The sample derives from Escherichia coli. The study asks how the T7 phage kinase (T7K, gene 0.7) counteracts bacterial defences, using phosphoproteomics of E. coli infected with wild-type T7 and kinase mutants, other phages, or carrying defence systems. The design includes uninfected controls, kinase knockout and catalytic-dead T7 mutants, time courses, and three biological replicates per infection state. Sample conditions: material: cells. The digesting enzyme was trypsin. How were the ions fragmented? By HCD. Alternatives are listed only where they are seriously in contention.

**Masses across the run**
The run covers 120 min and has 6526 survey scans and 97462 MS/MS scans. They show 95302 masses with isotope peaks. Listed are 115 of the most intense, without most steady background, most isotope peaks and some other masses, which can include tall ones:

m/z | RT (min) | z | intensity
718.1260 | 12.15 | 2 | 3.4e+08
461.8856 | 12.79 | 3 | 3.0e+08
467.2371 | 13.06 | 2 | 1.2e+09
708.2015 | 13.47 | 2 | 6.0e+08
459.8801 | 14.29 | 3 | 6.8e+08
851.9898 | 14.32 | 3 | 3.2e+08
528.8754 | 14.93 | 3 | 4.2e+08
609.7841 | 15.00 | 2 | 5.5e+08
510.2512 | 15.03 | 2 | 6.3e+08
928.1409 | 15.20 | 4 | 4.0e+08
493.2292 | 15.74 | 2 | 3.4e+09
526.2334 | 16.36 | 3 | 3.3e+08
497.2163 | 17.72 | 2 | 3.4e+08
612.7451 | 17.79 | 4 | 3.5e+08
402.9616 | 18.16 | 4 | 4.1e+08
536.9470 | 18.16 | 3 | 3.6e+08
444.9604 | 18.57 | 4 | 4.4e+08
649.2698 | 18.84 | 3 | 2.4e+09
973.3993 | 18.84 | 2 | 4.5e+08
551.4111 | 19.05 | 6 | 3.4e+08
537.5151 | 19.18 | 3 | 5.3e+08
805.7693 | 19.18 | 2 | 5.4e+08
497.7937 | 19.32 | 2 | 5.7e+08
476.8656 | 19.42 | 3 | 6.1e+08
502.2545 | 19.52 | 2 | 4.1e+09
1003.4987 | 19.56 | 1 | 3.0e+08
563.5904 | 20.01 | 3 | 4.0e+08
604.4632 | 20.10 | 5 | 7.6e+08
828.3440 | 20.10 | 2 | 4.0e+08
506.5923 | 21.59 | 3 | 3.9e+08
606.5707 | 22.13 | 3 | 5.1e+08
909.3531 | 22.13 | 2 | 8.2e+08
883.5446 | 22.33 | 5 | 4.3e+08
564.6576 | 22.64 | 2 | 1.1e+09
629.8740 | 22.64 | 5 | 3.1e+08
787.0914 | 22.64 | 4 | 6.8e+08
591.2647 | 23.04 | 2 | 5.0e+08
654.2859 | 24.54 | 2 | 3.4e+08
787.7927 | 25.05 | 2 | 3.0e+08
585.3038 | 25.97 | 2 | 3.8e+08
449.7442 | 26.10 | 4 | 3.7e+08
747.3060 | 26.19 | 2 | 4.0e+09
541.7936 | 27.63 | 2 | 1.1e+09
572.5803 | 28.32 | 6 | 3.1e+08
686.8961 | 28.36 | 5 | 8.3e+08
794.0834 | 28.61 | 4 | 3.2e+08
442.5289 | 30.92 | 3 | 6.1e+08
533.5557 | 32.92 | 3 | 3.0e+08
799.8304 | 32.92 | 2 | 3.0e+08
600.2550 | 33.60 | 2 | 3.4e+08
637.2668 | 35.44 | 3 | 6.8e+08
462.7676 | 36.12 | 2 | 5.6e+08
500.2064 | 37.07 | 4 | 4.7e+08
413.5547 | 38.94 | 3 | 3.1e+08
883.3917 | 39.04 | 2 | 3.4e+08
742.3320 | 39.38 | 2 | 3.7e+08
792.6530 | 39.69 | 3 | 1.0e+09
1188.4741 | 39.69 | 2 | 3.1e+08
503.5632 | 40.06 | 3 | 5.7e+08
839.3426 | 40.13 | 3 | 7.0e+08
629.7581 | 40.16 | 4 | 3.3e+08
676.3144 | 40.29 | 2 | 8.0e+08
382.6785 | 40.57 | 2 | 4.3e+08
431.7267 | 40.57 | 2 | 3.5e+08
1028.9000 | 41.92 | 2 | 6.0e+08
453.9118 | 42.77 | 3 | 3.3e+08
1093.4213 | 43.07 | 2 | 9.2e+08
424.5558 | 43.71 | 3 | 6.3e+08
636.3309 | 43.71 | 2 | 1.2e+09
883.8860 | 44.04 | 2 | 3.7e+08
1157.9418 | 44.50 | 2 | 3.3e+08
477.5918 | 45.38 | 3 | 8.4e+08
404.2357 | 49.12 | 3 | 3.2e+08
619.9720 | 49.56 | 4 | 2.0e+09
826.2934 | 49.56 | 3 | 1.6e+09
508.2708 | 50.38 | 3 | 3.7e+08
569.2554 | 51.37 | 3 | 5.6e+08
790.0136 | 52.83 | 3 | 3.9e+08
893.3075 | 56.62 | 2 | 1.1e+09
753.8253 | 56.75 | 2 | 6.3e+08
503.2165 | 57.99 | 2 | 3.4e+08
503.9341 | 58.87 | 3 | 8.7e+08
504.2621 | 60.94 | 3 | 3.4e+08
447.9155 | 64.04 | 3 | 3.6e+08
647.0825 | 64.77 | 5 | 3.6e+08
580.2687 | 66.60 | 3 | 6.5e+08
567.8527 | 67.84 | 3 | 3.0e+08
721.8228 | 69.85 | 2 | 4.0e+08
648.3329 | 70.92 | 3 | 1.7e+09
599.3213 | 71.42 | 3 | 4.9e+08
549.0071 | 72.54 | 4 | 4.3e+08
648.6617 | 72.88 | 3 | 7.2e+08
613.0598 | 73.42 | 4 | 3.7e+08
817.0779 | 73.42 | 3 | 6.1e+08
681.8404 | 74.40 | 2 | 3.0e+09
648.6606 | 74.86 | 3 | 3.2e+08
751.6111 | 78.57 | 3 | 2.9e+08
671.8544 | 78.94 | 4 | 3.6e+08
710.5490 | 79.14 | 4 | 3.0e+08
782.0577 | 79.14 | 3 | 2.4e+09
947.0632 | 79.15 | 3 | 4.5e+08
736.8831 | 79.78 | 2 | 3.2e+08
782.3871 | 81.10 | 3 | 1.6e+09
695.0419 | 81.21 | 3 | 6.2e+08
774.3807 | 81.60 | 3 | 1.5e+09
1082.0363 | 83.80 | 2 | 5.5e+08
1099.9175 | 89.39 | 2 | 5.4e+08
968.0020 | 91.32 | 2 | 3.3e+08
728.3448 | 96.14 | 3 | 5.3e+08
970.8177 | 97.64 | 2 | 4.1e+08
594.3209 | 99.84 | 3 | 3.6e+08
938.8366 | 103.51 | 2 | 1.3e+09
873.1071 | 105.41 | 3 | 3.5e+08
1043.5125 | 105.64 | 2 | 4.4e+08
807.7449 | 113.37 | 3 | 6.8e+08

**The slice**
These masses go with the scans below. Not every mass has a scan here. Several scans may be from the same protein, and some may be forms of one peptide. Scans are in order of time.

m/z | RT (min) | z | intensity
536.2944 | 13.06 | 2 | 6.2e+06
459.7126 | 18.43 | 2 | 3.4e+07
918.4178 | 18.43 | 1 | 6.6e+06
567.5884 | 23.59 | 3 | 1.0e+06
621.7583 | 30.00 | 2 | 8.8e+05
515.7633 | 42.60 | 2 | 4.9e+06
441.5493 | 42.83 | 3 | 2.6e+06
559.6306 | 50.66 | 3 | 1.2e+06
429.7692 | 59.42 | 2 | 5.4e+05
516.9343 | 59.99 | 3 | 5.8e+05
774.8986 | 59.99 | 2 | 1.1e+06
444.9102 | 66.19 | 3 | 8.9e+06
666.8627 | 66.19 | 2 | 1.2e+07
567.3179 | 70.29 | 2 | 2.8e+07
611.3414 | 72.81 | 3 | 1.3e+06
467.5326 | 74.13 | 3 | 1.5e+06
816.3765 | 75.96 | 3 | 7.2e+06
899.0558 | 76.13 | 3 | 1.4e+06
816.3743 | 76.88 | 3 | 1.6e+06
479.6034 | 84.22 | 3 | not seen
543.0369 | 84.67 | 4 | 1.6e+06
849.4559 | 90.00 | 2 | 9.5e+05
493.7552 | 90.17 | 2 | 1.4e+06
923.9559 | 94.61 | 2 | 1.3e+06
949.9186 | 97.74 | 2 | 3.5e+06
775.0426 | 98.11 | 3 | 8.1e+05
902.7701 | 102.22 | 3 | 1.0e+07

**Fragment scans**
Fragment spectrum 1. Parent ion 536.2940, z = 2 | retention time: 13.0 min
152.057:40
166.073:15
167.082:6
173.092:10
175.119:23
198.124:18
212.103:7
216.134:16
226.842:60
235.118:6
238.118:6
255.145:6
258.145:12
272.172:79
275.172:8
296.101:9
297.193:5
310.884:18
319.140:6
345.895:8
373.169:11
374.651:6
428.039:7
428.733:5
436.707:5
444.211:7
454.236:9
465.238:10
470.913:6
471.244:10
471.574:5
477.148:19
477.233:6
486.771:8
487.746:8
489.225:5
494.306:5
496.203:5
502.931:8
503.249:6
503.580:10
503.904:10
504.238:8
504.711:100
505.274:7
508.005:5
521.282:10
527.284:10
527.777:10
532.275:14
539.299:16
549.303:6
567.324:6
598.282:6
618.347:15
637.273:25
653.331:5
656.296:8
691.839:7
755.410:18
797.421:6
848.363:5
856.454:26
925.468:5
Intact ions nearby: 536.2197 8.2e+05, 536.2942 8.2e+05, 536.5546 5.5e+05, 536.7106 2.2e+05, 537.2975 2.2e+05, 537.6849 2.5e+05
Leading candidate: SKTHLTEQK
Est. probability: 99%
Other contenders: none
Protein: ATP-dependent RNA helicase RhlB (rhlB, Q8XAT4)
Fragment assignments:
198.124  b2-H2O
216.134  b2
258.145  y2-NH3
275.172  y2
428.733  y7++
454.236  b4
527.284  precursor-H2O++
527.777  precursor-NH3++
567.324  b5
618.347  y5
755.410  y6
797.421  b7
856.454  y7
925.468  b8

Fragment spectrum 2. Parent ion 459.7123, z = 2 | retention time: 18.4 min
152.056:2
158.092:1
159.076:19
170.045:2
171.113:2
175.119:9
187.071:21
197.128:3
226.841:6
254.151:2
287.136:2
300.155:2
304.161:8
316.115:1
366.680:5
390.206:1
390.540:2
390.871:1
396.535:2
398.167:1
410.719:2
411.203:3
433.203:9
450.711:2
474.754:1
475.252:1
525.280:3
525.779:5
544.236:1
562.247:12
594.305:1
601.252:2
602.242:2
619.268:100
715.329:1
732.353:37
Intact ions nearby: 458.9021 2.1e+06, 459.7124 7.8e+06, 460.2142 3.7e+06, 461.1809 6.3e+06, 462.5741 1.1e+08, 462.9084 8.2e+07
Leading candidate: GEIGEEER
Est. probability: 99%
Other contenders: none
Protein: ATP synthase subunit beta (atpD, P0ABB6)
Fragment assignments:
158.092  y1-NH3
159.076  a2
171.113  internal IG
175.119  y1
187.071  b2
287.136  y2-NH3
300.155  b3
304.161  y2
316.115  internal GEE
366.680  y6++
433.203  y3
450.711  precursor-H2O++
544.236  y4-H2O
562.247  y4
601.252  y5-H2O
602.242  y5-NH3
619.268  y5
715.329  y6-NH3
732.353  y6

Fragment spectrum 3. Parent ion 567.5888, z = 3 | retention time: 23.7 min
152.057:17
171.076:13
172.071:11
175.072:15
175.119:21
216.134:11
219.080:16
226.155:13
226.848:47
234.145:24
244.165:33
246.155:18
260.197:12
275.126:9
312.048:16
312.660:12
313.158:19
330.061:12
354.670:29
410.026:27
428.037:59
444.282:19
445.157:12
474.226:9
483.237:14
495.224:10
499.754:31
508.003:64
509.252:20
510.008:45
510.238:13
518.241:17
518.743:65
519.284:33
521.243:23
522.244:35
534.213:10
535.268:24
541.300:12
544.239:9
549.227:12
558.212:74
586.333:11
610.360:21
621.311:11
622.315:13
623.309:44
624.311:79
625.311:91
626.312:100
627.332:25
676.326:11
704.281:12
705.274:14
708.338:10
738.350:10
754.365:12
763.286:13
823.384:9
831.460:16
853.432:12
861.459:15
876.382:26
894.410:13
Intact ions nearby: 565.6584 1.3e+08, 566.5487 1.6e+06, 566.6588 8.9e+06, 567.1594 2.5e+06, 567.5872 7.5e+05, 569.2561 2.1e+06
Leading candidate: no reliable match

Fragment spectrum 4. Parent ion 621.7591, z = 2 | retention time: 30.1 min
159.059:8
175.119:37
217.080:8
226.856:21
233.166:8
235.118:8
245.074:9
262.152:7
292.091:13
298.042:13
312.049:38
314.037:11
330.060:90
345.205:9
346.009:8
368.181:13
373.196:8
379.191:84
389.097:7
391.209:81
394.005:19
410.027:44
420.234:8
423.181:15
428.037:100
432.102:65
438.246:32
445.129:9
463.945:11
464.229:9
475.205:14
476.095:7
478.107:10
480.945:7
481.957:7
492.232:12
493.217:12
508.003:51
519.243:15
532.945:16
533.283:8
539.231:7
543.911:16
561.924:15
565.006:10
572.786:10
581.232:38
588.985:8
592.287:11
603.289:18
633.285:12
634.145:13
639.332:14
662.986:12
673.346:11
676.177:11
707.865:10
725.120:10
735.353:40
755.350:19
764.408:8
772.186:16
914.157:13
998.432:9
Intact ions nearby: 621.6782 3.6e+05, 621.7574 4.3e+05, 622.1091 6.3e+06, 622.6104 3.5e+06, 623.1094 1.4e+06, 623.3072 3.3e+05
Leading candidate: DENEYQAMSR
Est. probability: 90%
Other contenders: none
Protein: UDP-N-acetylglucosamine 2-epimerase (wecB, P27828)
Fragment assignments:
175.119  y1
217.080  a2
245.074  b2
262.152  y2
464.229  y4
592.287  y5
755.350  y6
998.432  y8

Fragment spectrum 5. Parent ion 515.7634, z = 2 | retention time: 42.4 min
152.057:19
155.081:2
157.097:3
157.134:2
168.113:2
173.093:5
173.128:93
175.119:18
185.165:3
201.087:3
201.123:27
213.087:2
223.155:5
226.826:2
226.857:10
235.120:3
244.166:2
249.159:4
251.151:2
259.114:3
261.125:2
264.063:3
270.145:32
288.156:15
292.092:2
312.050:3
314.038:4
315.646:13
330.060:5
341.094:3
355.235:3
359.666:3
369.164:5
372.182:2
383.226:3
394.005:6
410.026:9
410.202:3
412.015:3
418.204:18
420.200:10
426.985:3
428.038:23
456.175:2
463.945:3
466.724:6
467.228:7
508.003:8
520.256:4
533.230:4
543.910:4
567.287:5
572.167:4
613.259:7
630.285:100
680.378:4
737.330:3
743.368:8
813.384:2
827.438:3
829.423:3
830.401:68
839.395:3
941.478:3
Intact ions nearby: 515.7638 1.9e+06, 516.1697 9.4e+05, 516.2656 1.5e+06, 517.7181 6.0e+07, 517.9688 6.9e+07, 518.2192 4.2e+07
Leading candidate: SISIPDQDR
Est. probability: 99%
Other contenders: none
Protein: Long-chain fatty acid transport protein (fadL, Q8XCN6)
Fragment assignments:
173.128  a2
175.119  y1
201.123  b2
213.087  internal PD
270.145  b3-H2O
288.156  b3
315.646  y5++
383.226  b4-H2O
418.204  y3
456.175  internal PDQD
533.230  y4
613.259  y5-NH3
630.285  y5
743.368  y6
830.401  y7

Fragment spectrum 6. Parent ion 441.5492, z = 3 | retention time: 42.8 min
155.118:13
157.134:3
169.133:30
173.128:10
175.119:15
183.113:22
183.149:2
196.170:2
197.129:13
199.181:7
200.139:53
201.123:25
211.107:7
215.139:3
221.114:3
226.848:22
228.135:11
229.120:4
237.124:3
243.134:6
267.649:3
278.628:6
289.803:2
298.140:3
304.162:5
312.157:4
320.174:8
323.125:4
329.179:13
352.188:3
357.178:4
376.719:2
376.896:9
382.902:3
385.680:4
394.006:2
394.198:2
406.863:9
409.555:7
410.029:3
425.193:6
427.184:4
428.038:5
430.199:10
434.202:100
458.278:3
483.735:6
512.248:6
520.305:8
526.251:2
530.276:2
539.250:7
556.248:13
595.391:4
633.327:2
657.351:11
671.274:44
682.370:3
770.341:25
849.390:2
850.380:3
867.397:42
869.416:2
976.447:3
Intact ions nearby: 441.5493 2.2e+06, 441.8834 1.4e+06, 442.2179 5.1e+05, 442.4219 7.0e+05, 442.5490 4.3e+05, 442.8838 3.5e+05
Leading candidate: NLEVPVDDHER
Est. probability: 99%
Other contenders: none
Protein: Phosphate acetyltransferase (pta, P0A9M8)
Fragment assignments:
169.133  internal VP-CO
175.119  y1
197.129  internal VP
200.139  a2
201.123  internal EV-CO
211.107  b2-NH3
215.139  internal LE-CO
221.114  y3++
228.135  b2
229.120  internal EV
243.134  internal LE
278.628  y4++
304.162  y2
312.157  internal PVD
329.179  a3
357.178  b3
425.193  y7-H2O++
427.184  internal PVDD
434.202  y7++
483.735  y8++
539.250  y9-H2O++
556.248  y4
671.274  y5
770.341  y6
849.390  y7-H2O
867.397  y7

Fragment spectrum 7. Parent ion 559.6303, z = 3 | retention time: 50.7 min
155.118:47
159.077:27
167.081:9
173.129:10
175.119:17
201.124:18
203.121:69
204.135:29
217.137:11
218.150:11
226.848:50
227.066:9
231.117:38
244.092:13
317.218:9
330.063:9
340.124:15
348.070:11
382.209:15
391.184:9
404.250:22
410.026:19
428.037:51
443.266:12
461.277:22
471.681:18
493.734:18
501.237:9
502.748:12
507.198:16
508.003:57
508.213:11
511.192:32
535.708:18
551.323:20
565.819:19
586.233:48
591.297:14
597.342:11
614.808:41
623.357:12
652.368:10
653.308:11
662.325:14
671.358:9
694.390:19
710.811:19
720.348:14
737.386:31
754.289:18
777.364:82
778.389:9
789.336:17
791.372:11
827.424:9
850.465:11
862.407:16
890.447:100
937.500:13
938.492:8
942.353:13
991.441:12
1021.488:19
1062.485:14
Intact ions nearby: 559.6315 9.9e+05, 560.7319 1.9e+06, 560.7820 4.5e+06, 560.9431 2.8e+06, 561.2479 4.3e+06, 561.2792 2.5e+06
Leading candidate: KHQFAQSLNYEIAK
Est. probability: 90%
Other contenders: none
Protein: Phosphate acetyltransferase (pta, P0A9M8)
Fragment assignments:
201.124  y2-NH3
218.150  y2
720.348  y6-NH3
737.386  y6
827.424  b7
850.465  y7
937.500  y8

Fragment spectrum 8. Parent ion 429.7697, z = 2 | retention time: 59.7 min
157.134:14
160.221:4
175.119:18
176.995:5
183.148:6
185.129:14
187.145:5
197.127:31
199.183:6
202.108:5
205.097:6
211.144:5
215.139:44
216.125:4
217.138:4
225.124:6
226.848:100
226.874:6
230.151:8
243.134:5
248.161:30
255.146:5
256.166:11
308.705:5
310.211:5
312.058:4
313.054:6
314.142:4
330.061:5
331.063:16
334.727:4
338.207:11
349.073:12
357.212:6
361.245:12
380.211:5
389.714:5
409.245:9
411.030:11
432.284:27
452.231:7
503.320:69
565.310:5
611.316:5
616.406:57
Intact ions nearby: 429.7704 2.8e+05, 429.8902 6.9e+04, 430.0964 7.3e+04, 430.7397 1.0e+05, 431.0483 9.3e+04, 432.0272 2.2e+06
Leading candidate: EIIAALTK
Est. probability: 99%
Other contenders: none
Fragment assignments:
157.134  internal IA-CO
185.129  internal IA
215.139  a2
225.124  b2-H2O
230.151  y2-H2O
243.134  b2
248.161  y2
256.166  internal IAA
308.705  y6++
338.207  b3-H2O
357.212  internal AALT
361.245  y3
409.245  b4-H2O
432.284  y4
503.320  y5
616.406  y6

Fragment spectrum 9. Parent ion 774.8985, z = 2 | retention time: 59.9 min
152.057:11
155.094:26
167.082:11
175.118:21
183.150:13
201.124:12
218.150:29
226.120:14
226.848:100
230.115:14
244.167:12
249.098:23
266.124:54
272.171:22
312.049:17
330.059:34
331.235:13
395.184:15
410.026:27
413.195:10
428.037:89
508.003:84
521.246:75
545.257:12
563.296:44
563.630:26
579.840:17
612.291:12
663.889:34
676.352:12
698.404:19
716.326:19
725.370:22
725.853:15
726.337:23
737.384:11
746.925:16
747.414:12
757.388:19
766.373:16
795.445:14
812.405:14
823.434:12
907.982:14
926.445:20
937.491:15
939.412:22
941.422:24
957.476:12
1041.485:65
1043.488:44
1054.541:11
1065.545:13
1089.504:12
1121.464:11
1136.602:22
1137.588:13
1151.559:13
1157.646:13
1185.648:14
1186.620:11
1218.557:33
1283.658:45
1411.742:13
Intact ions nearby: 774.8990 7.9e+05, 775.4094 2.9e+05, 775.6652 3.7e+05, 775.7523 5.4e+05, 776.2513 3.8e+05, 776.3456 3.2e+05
Relative to scan 7, this peptide measures about 128.09 Da lighter. The peaks in common include scan 7's y2, y6 and y8.
Leading candidate: HQFAQSLNYEIAK
Est. probability: 99%
Other contenders: none
Protein: Phosphate acetyltransferase (pta, P0A9M8)
Fragment assignments:
201.124  y2-NH3
218.150  y2
249.098  b2-NH3
266.124  b2
331.235  y3
395.184  b3-H2O
413.195  b3
545.257  b9++
612.291  b5
737.384  y6
766.373  precursor-NH3++
812.405  b7
926.445  b8
937.491  y8
1065.545  y9
1089.504  b9
1136.602  y10
1218.557  b10
1283.658  y11
1411.742  y12

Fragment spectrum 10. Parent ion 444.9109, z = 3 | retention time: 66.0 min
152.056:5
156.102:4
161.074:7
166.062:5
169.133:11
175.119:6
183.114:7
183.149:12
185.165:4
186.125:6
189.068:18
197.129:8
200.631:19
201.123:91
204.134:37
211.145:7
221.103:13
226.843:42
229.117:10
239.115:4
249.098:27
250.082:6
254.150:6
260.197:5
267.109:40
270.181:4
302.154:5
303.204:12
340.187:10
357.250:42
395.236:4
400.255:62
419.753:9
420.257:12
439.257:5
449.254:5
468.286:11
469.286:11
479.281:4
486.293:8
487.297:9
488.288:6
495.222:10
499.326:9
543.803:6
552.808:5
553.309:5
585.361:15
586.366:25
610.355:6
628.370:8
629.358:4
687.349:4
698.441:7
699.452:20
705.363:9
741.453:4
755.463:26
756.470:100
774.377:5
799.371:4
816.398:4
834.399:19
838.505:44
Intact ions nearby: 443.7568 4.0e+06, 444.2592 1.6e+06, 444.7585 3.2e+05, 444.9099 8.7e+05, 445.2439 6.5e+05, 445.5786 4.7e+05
Leading candidate: DLEHPIEVPVGK
Est. probability: 99%
Other contenders: none
Protein: ATP synthase subunit beta (atpD, P0ABB6)
Fragment assignments:
186.125  y2-H2O
200.631  y4++
201.123  a2
204.134  y2
229.117  b2
254.150  internal PVG
303.204  y3
340.187  internal PIE
400.255  y4
419.753  y8++
439.257  internal PIEV
479.281  y9-H2O++
488.288  y9++
495.222  b4
499.326  y5
543.803  y10-H2O++
552.808  y10++
553.309  y10++ 13C
610.355  y6-H2O
628.370  y6
687.349  b6-H2O
705.363  b6
741.453  y7
816.398  b7-H2O
834.399  b7
838.505  y8
Probably mixed in: MGLVEPLK/2 at m/z 443.76, with b2 189.068, y2 260.197, b3 302.154, y3 357.250, y4 486.293, y5 585.361, y7 755.463

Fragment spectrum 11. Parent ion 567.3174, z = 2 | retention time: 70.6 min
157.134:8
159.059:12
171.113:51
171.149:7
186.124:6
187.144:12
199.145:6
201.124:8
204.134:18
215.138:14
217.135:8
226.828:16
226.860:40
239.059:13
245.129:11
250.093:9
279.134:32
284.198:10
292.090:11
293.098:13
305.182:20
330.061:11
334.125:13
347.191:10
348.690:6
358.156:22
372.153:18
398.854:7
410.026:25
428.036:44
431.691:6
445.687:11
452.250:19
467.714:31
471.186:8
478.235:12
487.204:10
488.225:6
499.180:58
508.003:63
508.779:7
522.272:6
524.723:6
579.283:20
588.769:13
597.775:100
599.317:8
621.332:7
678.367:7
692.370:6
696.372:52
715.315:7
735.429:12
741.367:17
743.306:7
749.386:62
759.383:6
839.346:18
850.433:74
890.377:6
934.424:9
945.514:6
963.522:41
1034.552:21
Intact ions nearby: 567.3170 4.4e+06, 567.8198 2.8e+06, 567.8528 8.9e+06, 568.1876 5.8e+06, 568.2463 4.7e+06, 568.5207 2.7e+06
Leading candidate: VALTGLTMAEK
Est. probability: 99%
Other contenders: none
Protein: ATP synthase subunit beta (atpD, P0ABB6)
Fragment assignments:
171.113  b2
284.198  b3
347.191  y3
478.235  y4
508.779  y10-H2O++
579.283  y5
692.370  y6
749.386  y7
850.433  y8
945.514  y9-H2O
963.522  y9
1034.552  y10

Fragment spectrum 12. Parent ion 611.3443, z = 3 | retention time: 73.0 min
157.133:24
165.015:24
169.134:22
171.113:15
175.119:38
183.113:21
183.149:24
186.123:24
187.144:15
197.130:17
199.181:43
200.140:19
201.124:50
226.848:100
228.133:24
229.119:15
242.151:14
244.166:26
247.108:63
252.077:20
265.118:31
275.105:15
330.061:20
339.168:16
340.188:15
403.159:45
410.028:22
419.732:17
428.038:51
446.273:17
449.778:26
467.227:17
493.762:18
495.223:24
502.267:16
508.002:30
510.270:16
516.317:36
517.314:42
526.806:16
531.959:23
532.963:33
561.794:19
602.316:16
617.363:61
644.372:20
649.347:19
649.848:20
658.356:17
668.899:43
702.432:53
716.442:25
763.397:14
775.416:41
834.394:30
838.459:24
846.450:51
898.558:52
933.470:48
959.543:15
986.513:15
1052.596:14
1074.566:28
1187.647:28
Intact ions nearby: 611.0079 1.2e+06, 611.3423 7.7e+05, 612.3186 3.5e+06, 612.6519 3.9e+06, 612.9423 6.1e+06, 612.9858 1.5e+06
Leading candidate: DLEHPIEVPVGKATLGR picked at isotope +1
Est. probability: 99%
Other contenders: none
Protein: ATP synthase subunit beta (atpD, P0ABB6)
Fragment assignments:
175.119  y1
201.124  a2
229.119  b2
340.188  internal PIE
446.273  y4
449.778  y9++
467.227  a4
495.223  b4
517.314  y5
649.347  b12-NH3++
649.848  b12-NH3++ 13C
668.899  y13++
702.432  y7
834.394  b7
898.558  y9
933.470  b8

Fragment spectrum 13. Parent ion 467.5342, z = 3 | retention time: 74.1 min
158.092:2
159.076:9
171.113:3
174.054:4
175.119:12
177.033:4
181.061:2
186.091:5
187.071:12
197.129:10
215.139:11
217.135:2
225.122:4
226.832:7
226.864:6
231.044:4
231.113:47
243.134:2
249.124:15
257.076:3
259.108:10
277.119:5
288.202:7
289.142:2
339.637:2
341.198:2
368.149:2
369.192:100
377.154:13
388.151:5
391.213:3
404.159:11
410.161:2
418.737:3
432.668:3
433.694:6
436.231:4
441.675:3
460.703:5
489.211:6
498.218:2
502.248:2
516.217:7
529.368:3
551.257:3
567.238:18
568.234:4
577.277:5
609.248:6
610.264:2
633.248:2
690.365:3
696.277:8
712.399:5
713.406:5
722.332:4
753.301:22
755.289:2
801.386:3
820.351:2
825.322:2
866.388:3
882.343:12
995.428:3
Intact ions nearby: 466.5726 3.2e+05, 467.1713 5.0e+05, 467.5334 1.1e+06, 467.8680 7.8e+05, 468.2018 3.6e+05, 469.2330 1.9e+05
Leading candidate: EFELGEC[+305.0682]LR
Est. probability: 90%
Other contenders: none
Protein: Ribonuclease 3 (rnc, P0A7Y2)
Fragment assignments:
158.092  y1-NH3
175.119  y1
249.124  a2
259.108  b2-H2O
277.119  b2
288.202  y2
388.151  b3-H2O
404.159  y4-H2O++
432.668  y5-H2O++
441.675  y5++
489.211  y6-H2O++
498.218  y6++
696.277  y3
825.322  y4
882.343  y5
995.428  y6

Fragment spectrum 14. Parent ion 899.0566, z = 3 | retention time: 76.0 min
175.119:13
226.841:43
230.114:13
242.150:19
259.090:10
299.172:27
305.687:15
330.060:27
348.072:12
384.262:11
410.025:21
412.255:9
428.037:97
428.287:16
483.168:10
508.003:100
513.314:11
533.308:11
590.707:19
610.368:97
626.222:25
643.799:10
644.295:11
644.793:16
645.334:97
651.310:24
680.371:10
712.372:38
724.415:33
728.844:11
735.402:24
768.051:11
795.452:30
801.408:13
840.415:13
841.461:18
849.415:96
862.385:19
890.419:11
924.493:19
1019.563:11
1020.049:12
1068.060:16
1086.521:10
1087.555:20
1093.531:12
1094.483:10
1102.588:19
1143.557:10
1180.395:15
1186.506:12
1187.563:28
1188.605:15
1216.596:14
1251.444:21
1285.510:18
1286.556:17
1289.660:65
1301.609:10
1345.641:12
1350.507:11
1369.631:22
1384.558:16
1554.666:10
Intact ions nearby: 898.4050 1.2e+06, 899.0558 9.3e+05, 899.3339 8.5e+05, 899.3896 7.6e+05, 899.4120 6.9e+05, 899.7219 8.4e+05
Leading candidate: C[+305.0682]HEEAYAAAVEEYEANPPAVAR
Est. probability: 80%
Other contenders: something unlisted, probability 20%
Fragment assignments:
175.119  y1
242.150  internal AAV
305.687  y6++
513.314  y5
590.707  b8++
610.368  y6
626.222  b9++
724.415  y7
795.452  y8
924.493  y9
1087.555  y10
1180.395  b8
1216.596  y11
1251.444  b9
1345.641  y12
1350.507  b10

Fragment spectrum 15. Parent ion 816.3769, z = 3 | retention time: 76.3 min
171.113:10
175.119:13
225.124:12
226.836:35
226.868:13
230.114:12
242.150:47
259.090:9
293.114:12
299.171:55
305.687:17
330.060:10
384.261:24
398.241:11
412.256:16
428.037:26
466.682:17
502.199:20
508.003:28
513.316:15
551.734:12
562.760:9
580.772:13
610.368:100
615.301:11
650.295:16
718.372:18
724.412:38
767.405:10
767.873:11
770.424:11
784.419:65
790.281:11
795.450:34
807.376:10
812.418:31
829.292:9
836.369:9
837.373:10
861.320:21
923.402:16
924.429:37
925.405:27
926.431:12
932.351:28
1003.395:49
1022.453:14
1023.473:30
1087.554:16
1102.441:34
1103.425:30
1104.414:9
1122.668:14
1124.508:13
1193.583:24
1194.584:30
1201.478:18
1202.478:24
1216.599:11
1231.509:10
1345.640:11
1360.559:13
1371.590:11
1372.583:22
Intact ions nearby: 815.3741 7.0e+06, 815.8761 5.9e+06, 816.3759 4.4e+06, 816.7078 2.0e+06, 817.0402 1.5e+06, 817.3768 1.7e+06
Leading candidate: C[+57.0215]HEEAYAAAVEEYEANPPAVAR
Est. probability: 90%
Other contenders: none
Fragment assignments:
175.119  y1
242.150  internal AAV
305.687  y6++
466.682  b8++
502.199  b9++
513.316  y5
551.734  b10++
610.368  y6
724.412  y7
790.281  b6
795.450  y8
861.320  b7
932.351  b8
1003.395  b9
1087.554  y10
1216.599  y11
1231.509  b11
1345.640  y12
1360.559  b12

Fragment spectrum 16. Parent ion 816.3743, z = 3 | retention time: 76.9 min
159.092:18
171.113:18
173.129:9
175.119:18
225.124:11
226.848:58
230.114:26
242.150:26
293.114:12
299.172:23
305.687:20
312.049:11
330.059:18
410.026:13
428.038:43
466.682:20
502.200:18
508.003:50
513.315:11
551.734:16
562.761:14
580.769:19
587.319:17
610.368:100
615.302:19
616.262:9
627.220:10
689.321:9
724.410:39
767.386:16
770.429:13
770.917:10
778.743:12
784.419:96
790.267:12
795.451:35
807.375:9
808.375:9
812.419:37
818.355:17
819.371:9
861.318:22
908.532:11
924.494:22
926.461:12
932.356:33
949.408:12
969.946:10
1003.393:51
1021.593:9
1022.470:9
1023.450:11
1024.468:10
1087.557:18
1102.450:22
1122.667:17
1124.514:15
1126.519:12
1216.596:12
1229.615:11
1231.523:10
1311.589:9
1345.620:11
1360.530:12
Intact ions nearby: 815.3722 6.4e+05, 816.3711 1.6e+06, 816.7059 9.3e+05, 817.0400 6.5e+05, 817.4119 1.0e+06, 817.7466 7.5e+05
Same precursor as scan 15. Recurring here: that scan's y1, y5, y6, y6++, y7, y8, y10 and y11.
Leading candidate: C[+57.0215]HEEAYAAAVEEYEANPPAVAR
Est. probability: 99%
Other contenders: none
Fragment assignments:
175.119  y1
242.150  internal AAV
305.687  y6++
466.682  b8++
502.200  b9++
513.315  y5
551.734  b10++
610.368  y6
616.262  b11++
627.220  b5
724.410  y7
795.451  y8
861.318  b7
924.494  y9
932.356  b8
1003.393  b9
1087.557  y10
1216.596  y11

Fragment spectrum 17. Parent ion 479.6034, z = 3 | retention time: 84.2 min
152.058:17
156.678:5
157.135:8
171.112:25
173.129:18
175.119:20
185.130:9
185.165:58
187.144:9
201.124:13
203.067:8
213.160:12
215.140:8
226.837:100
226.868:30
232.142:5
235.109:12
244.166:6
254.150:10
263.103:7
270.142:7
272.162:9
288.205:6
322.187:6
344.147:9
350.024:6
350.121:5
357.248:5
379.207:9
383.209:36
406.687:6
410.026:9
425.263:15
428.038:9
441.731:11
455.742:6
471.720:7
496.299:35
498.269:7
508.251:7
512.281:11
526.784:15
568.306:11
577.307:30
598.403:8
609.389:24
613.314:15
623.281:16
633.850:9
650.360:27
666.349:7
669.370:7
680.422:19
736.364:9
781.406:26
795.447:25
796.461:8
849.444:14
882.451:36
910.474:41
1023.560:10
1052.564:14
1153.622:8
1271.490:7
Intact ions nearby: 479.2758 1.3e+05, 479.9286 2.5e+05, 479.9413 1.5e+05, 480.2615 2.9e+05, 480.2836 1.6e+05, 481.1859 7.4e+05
Against scan 11, the neutral mass is about 303.17 Da heavier. Recurring here: scan 11's b2. Moved by the same mass: scan 11's y3 to 650.360 (y5 here), y4 to 781.406 (y6 here), y5 to 882.451 (y7 here), y7 to 1052.564 (y9 here), y8 to 1153.622 (y10 here).
Leading candidate: VALTGLTMAEKFR
Est. probability: 99%
Other contenders: none
Protein: ATP synthase subunit beta (atpD, P0ABB6)
Fragment assignments:
171.112  b2
175.119  y1
254.150  internal LTG-H2O
272.162  internal LTG
322.187  y2
441.731  y7++
498.269  y8++
526.784  y9++
568.306  y10-H2O++
577.307  y10++
633.850  y11++
650.360  y5
669.370  y12++
781.406  y6
882.451  y7
1052.564  y9
1153.622  y10

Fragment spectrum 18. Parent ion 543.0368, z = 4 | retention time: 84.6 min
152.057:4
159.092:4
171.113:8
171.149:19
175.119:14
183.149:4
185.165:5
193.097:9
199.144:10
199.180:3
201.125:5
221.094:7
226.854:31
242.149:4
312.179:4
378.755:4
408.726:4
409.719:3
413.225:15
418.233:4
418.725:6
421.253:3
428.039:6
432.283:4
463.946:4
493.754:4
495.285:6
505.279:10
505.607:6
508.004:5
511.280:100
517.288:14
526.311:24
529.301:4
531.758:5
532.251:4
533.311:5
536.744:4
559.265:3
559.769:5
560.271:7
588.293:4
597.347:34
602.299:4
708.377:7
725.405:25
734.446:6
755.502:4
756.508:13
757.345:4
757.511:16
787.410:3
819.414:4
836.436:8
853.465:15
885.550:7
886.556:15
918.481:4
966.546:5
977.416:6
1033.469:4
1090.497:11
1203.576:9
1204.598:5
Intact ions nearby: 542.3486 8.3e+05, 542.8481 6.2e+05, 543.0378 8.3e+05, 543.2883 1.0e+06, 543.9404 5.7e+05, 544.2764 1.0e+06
Leading candidate: LGYTFNHQELLQQALTHR
Est. probability: 99%
Other contenders: none
Protein: Ribonuclease 3 (rnc, P0A7Y2)
Fragment assignments:
171.113  b2
175.119  y1
312.179  y2
413.225  y3
418.233  y7-H2O++
418.725  y7-NH3++
526.311  y4
536.744  b9-H2O++
597.347  y5
602.299  b10++
708.377  y6-NH3
725.405  y6
836.436  y7-NH3
853.465  y7
918.481  y15++
966.546  y8
1090.497  b9
1203.576  b10

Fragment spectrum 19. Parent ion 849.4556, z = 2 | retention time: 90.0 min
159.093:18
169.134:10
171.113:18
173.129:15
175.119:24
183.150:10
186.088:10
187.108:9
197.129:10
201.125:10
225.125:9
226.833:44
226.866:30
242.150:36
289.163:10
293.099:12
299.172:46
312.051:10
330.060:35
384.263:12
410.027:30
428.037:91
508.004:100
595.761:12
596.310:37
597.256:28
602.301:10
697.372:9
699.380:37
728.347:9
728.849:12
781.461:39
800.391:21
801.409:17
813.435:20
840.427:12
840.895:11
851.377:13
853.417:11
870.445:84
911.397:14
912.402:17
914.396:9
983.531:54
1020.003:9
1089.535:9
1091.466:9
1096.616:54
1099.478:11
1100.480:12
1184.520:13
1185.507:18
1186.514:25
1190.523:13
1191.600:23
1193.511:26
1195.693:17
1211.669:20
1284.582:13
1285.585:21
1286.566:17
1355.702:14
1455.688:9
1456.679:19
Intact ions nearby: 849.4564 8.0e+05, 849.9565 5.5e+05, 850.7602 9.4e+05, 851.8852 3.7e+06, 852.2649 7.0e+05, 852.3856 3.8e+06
Leading candidate: GIATC[+57.0215]VLLGNPAEINR
Est. probability: 99%
Other contenders: none
Protein: Phosphate acetyltransferase (pta, P0A9M8)
Fragment assignments:
171.113  b2
175.119  y1
242.150  b3
289.163  y2
602.301  b6
697.372  b7-H2O
699.380  y6
813.435  y7
853.417  y8-NH3
870.445  y8
983.531  y9
1096.616  y10
1195.693  y11
1355.702  y12

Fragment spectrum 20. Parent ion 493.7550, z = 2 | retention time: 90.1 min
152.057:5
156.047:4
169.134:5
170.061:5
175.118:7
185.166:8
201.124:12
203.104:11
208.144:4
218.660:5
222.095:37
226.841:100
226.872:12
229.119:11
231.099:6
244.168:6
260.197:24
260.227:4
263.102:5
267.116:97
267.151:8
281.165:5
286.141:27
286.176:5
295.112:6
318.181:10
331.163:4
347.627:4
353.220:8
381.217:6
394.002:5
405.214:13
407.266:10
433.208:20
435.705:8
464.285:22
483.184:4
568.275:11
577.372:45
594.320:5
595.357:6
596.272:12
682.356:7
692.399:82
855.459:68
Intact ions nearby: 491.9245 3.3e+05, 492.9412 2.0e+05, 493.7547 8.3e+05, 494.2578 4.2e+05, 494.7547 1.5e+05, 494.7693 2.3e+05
Leading candidate: MYDLGFIK
Est. probability: 99%
Other contenders: none
Protein: ATP-dependent RNA helicase RhlB (rhlB, Q8XAT4)
Fragment assignments:
201.124  internal DL-CO
229.119  internal DL
260.197  y2
267.116  a2
286.141  internal DLG
295.112  b2
318.181  internal LGF
407.266  y3
433.208  internal DLGF
464.285  y4
577.372  y5
692.399  y6
855.459  y7

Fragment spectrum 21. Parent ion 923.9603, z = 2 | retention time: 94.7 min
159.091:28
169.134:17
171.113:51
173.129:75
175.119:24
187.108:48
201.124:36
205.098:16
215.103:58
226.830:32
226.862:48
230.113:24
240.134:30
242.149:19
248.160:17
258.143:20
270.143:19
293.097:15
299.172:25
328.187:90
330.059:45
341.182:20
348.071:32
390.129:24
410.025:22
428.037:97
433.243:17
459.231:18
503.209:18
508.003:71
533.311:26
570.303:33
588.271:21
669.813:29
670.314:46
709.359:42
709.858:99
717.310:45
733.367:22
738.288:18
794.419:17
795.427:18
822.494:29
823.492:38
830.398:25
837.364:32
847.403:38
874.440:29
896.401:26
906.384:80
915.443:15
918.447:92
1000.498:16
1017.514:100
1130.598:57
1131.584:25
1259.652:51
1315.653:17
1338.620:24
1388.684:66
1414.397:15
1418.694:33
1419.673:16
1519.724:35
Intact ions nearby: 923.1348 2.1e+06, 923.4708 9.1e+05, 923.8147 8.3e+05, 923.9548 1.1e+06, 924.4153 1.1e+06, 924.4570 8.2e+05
Leading candidate: DVLMEEIVANYHANTK
Est. probability: 99%
Other contenders: none
Protein: Phosphate acetyltransferase (pta, P0A9M8)
Fragment assignments:
187.108  a2
215.103  b2
248.160  y2
328.187  b3
433.243  y4
459.231  b4
570.303  y5
588.271  b5
717.310  b6
733.367  y6
830.398  b7
847.403  y7
915.443  precursor-NH3++
918.447  y8
1000.498  b9
1017.514  y9
1130.598  y10
1259.652  y11
1388.684  y12
1519.724  y13

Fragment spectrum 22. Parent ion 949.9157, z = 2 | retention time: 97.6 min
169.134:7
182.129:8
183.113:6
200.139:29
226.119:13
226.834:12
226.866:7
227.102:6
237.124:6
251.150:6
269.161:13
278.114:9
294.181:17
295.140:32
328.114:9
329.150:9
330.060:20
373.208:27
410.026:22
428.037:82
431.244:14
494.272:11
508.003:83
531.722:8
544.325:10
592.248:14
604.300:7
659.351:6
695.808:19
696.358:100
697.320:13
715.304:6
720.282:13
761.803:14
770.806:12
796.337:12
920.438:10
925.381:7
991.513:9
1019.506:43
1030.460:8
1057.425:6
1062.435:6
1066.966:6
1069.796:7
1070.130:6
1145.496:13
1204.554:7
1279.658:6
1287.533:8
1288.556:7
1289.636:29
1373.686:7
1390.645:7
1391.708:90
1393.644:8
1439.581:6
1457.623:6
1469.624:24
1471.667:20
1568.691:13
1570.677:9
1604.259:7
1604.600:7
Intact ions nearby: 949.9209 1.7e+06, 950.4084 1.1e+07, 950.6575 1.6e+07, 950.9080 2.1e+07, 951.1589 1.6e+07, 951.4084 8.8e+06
Leading candidate: GIMEGEYDHLPEQAFY
Est. probability: 30%
Other contenders: something unlisted, probability 70%
Protein: ATP synthase subunit beta (atpD, P0ABB6), if the peptide is right
Fragment assignments:
329.150  y2
697.320  y11-H2O++
1145.496  b10
1570.677  b14

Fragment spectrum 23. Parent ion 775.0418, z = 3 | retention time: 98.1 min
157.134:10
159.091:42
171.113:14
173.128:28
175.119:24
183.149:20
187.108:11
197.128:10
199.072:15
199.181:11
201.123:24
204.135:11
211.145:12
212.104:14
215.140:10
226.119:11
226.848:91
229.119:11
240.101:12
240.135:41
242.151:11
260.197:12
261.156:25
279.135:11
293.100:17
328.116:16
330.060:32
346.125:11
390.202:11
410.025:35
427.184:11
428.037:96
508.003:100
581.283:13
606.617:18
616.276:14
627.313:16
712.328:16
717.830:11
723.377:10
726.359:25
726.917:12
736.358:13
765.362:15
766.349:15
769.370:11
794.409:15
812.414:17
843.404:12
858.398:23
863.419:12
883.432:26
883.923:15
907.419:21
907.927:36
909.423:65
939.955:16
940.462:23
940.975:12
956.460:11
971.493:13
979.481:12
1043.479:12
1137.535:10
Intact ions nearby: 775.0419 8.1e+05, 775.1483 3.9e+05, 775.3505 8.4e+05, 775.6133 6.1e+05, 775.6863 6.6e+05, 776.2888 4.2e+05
Leading candidate: ESEVIDWQDHILNKPDWAQ
Est. probability: 90%
Other contenders: none
Protein: UPF0260 protein YcgN (ycgN, Q8XDL7)
Fragment assignments:
159.091  immonium W
199.072  b2-H2O
328.116  b3-H2O
346.125  b3
427.184  b4-H2O
616.276  y5
726.359  y6-H2O
769.370  precursor-NH3+++
858.398  y7
883.432  y14++
939.955  y15++
940.462  y15++ 13C
971.493  y8

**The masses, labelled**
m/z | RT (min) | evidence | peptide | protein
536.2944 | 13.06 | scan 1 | SKTHLTEQK | rhlB
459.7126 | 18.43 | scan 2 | GEIGEEER | atpD
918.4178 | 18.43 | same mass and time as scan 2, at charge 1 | GEIGEEER | atpD
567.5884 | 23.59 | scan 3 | unknown | -
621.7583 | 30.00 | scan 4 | DENEYQAMSR | wecB
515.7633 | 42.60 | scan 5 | SISIPDQDR | fadL
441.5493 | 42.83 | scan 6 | NLEVPVDDHER | pta
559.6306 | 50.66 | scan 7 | KHQFAQSLNYEIAK | pta
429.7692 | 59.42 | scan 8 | EIIAALTK | -
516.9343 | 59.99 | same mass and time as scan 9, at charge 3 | HQFAQSLNYEIAK | pta
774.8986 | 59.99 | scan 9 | HQFAQSLNYEIAK | pta
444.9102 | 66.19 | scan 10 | DLEHPIEVPVGK | atpD
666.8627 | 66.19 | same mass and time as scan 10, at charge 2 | DLEHPIEVPVGK | atpD
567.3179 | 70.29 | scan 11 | VALTGLTMAEK | atpD
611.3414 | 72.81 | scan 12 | DLEHPIEVPVGKATLGR picked at isotope +1 | atpD
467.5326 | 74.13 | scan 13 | EFELGEC[+305.0682]LR | rnc
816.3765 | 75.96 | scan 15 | C[+57.0215]HEEAYAAAVEEYEANPPAVAR | -
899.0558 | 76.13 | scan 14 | C[+305.0682]HEEAYAAAVEEYEANPPAVAR (uncertain) | -
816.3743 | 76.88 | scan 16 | C[+57.0215]HEEAYAAAVEEYEANPPAVAR | -
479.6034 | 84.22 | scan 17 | VALTGLTMAEKFR | atpD
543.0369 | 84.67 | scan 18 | LGYTFNHQELLQQALTHR | rnc
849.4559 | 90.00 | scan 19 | GIATC[+57.0215]VLLGNPAEINR | pta
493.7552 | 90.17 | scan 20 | MYDLGFIK | rhlB
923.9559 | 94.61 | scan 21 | DVLMEEIVANYHANTK | pta
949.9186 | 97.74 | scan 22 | GIMEGEYDHLPEQAFY (only a guess) | atpD, if the peptide is right
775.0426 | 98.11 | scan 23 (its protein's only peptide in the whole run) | ESEVIDWQDHILNKPDWAQ | ycgN (rests on one peptide)
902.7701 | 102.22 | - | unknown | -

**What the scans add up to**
- Scans 1 and 20: 2 peptides of ATP-dependent RNA helicase RhlB (rhlB, Q8XAT4). These scans cover residues 2-10 and 170-177 of its 421 residues.
- Scans 2, 10, 11, 12 and 17: 5 peptides of ATP synthase subunit beta (atpD, P0ABB6). These scans cover residues 71-87, 100-107 and 220-232 of its 460 residues. Scan 22 may belong here too.
- Scans 6, 7, 9, 19 and 21: 5 peptides of Phosphate acetyltransferase (pta, P0A9M8). These scans cover residues 85-100, 115-128, 347-357 and 428-443 of its 714 residues.
- Scans 13 and 18: 2 peptides of Ribonuclease 3 (rnc, P0A7Y2). These scans cover residues 13-30 and 87-95 of its 226 residues.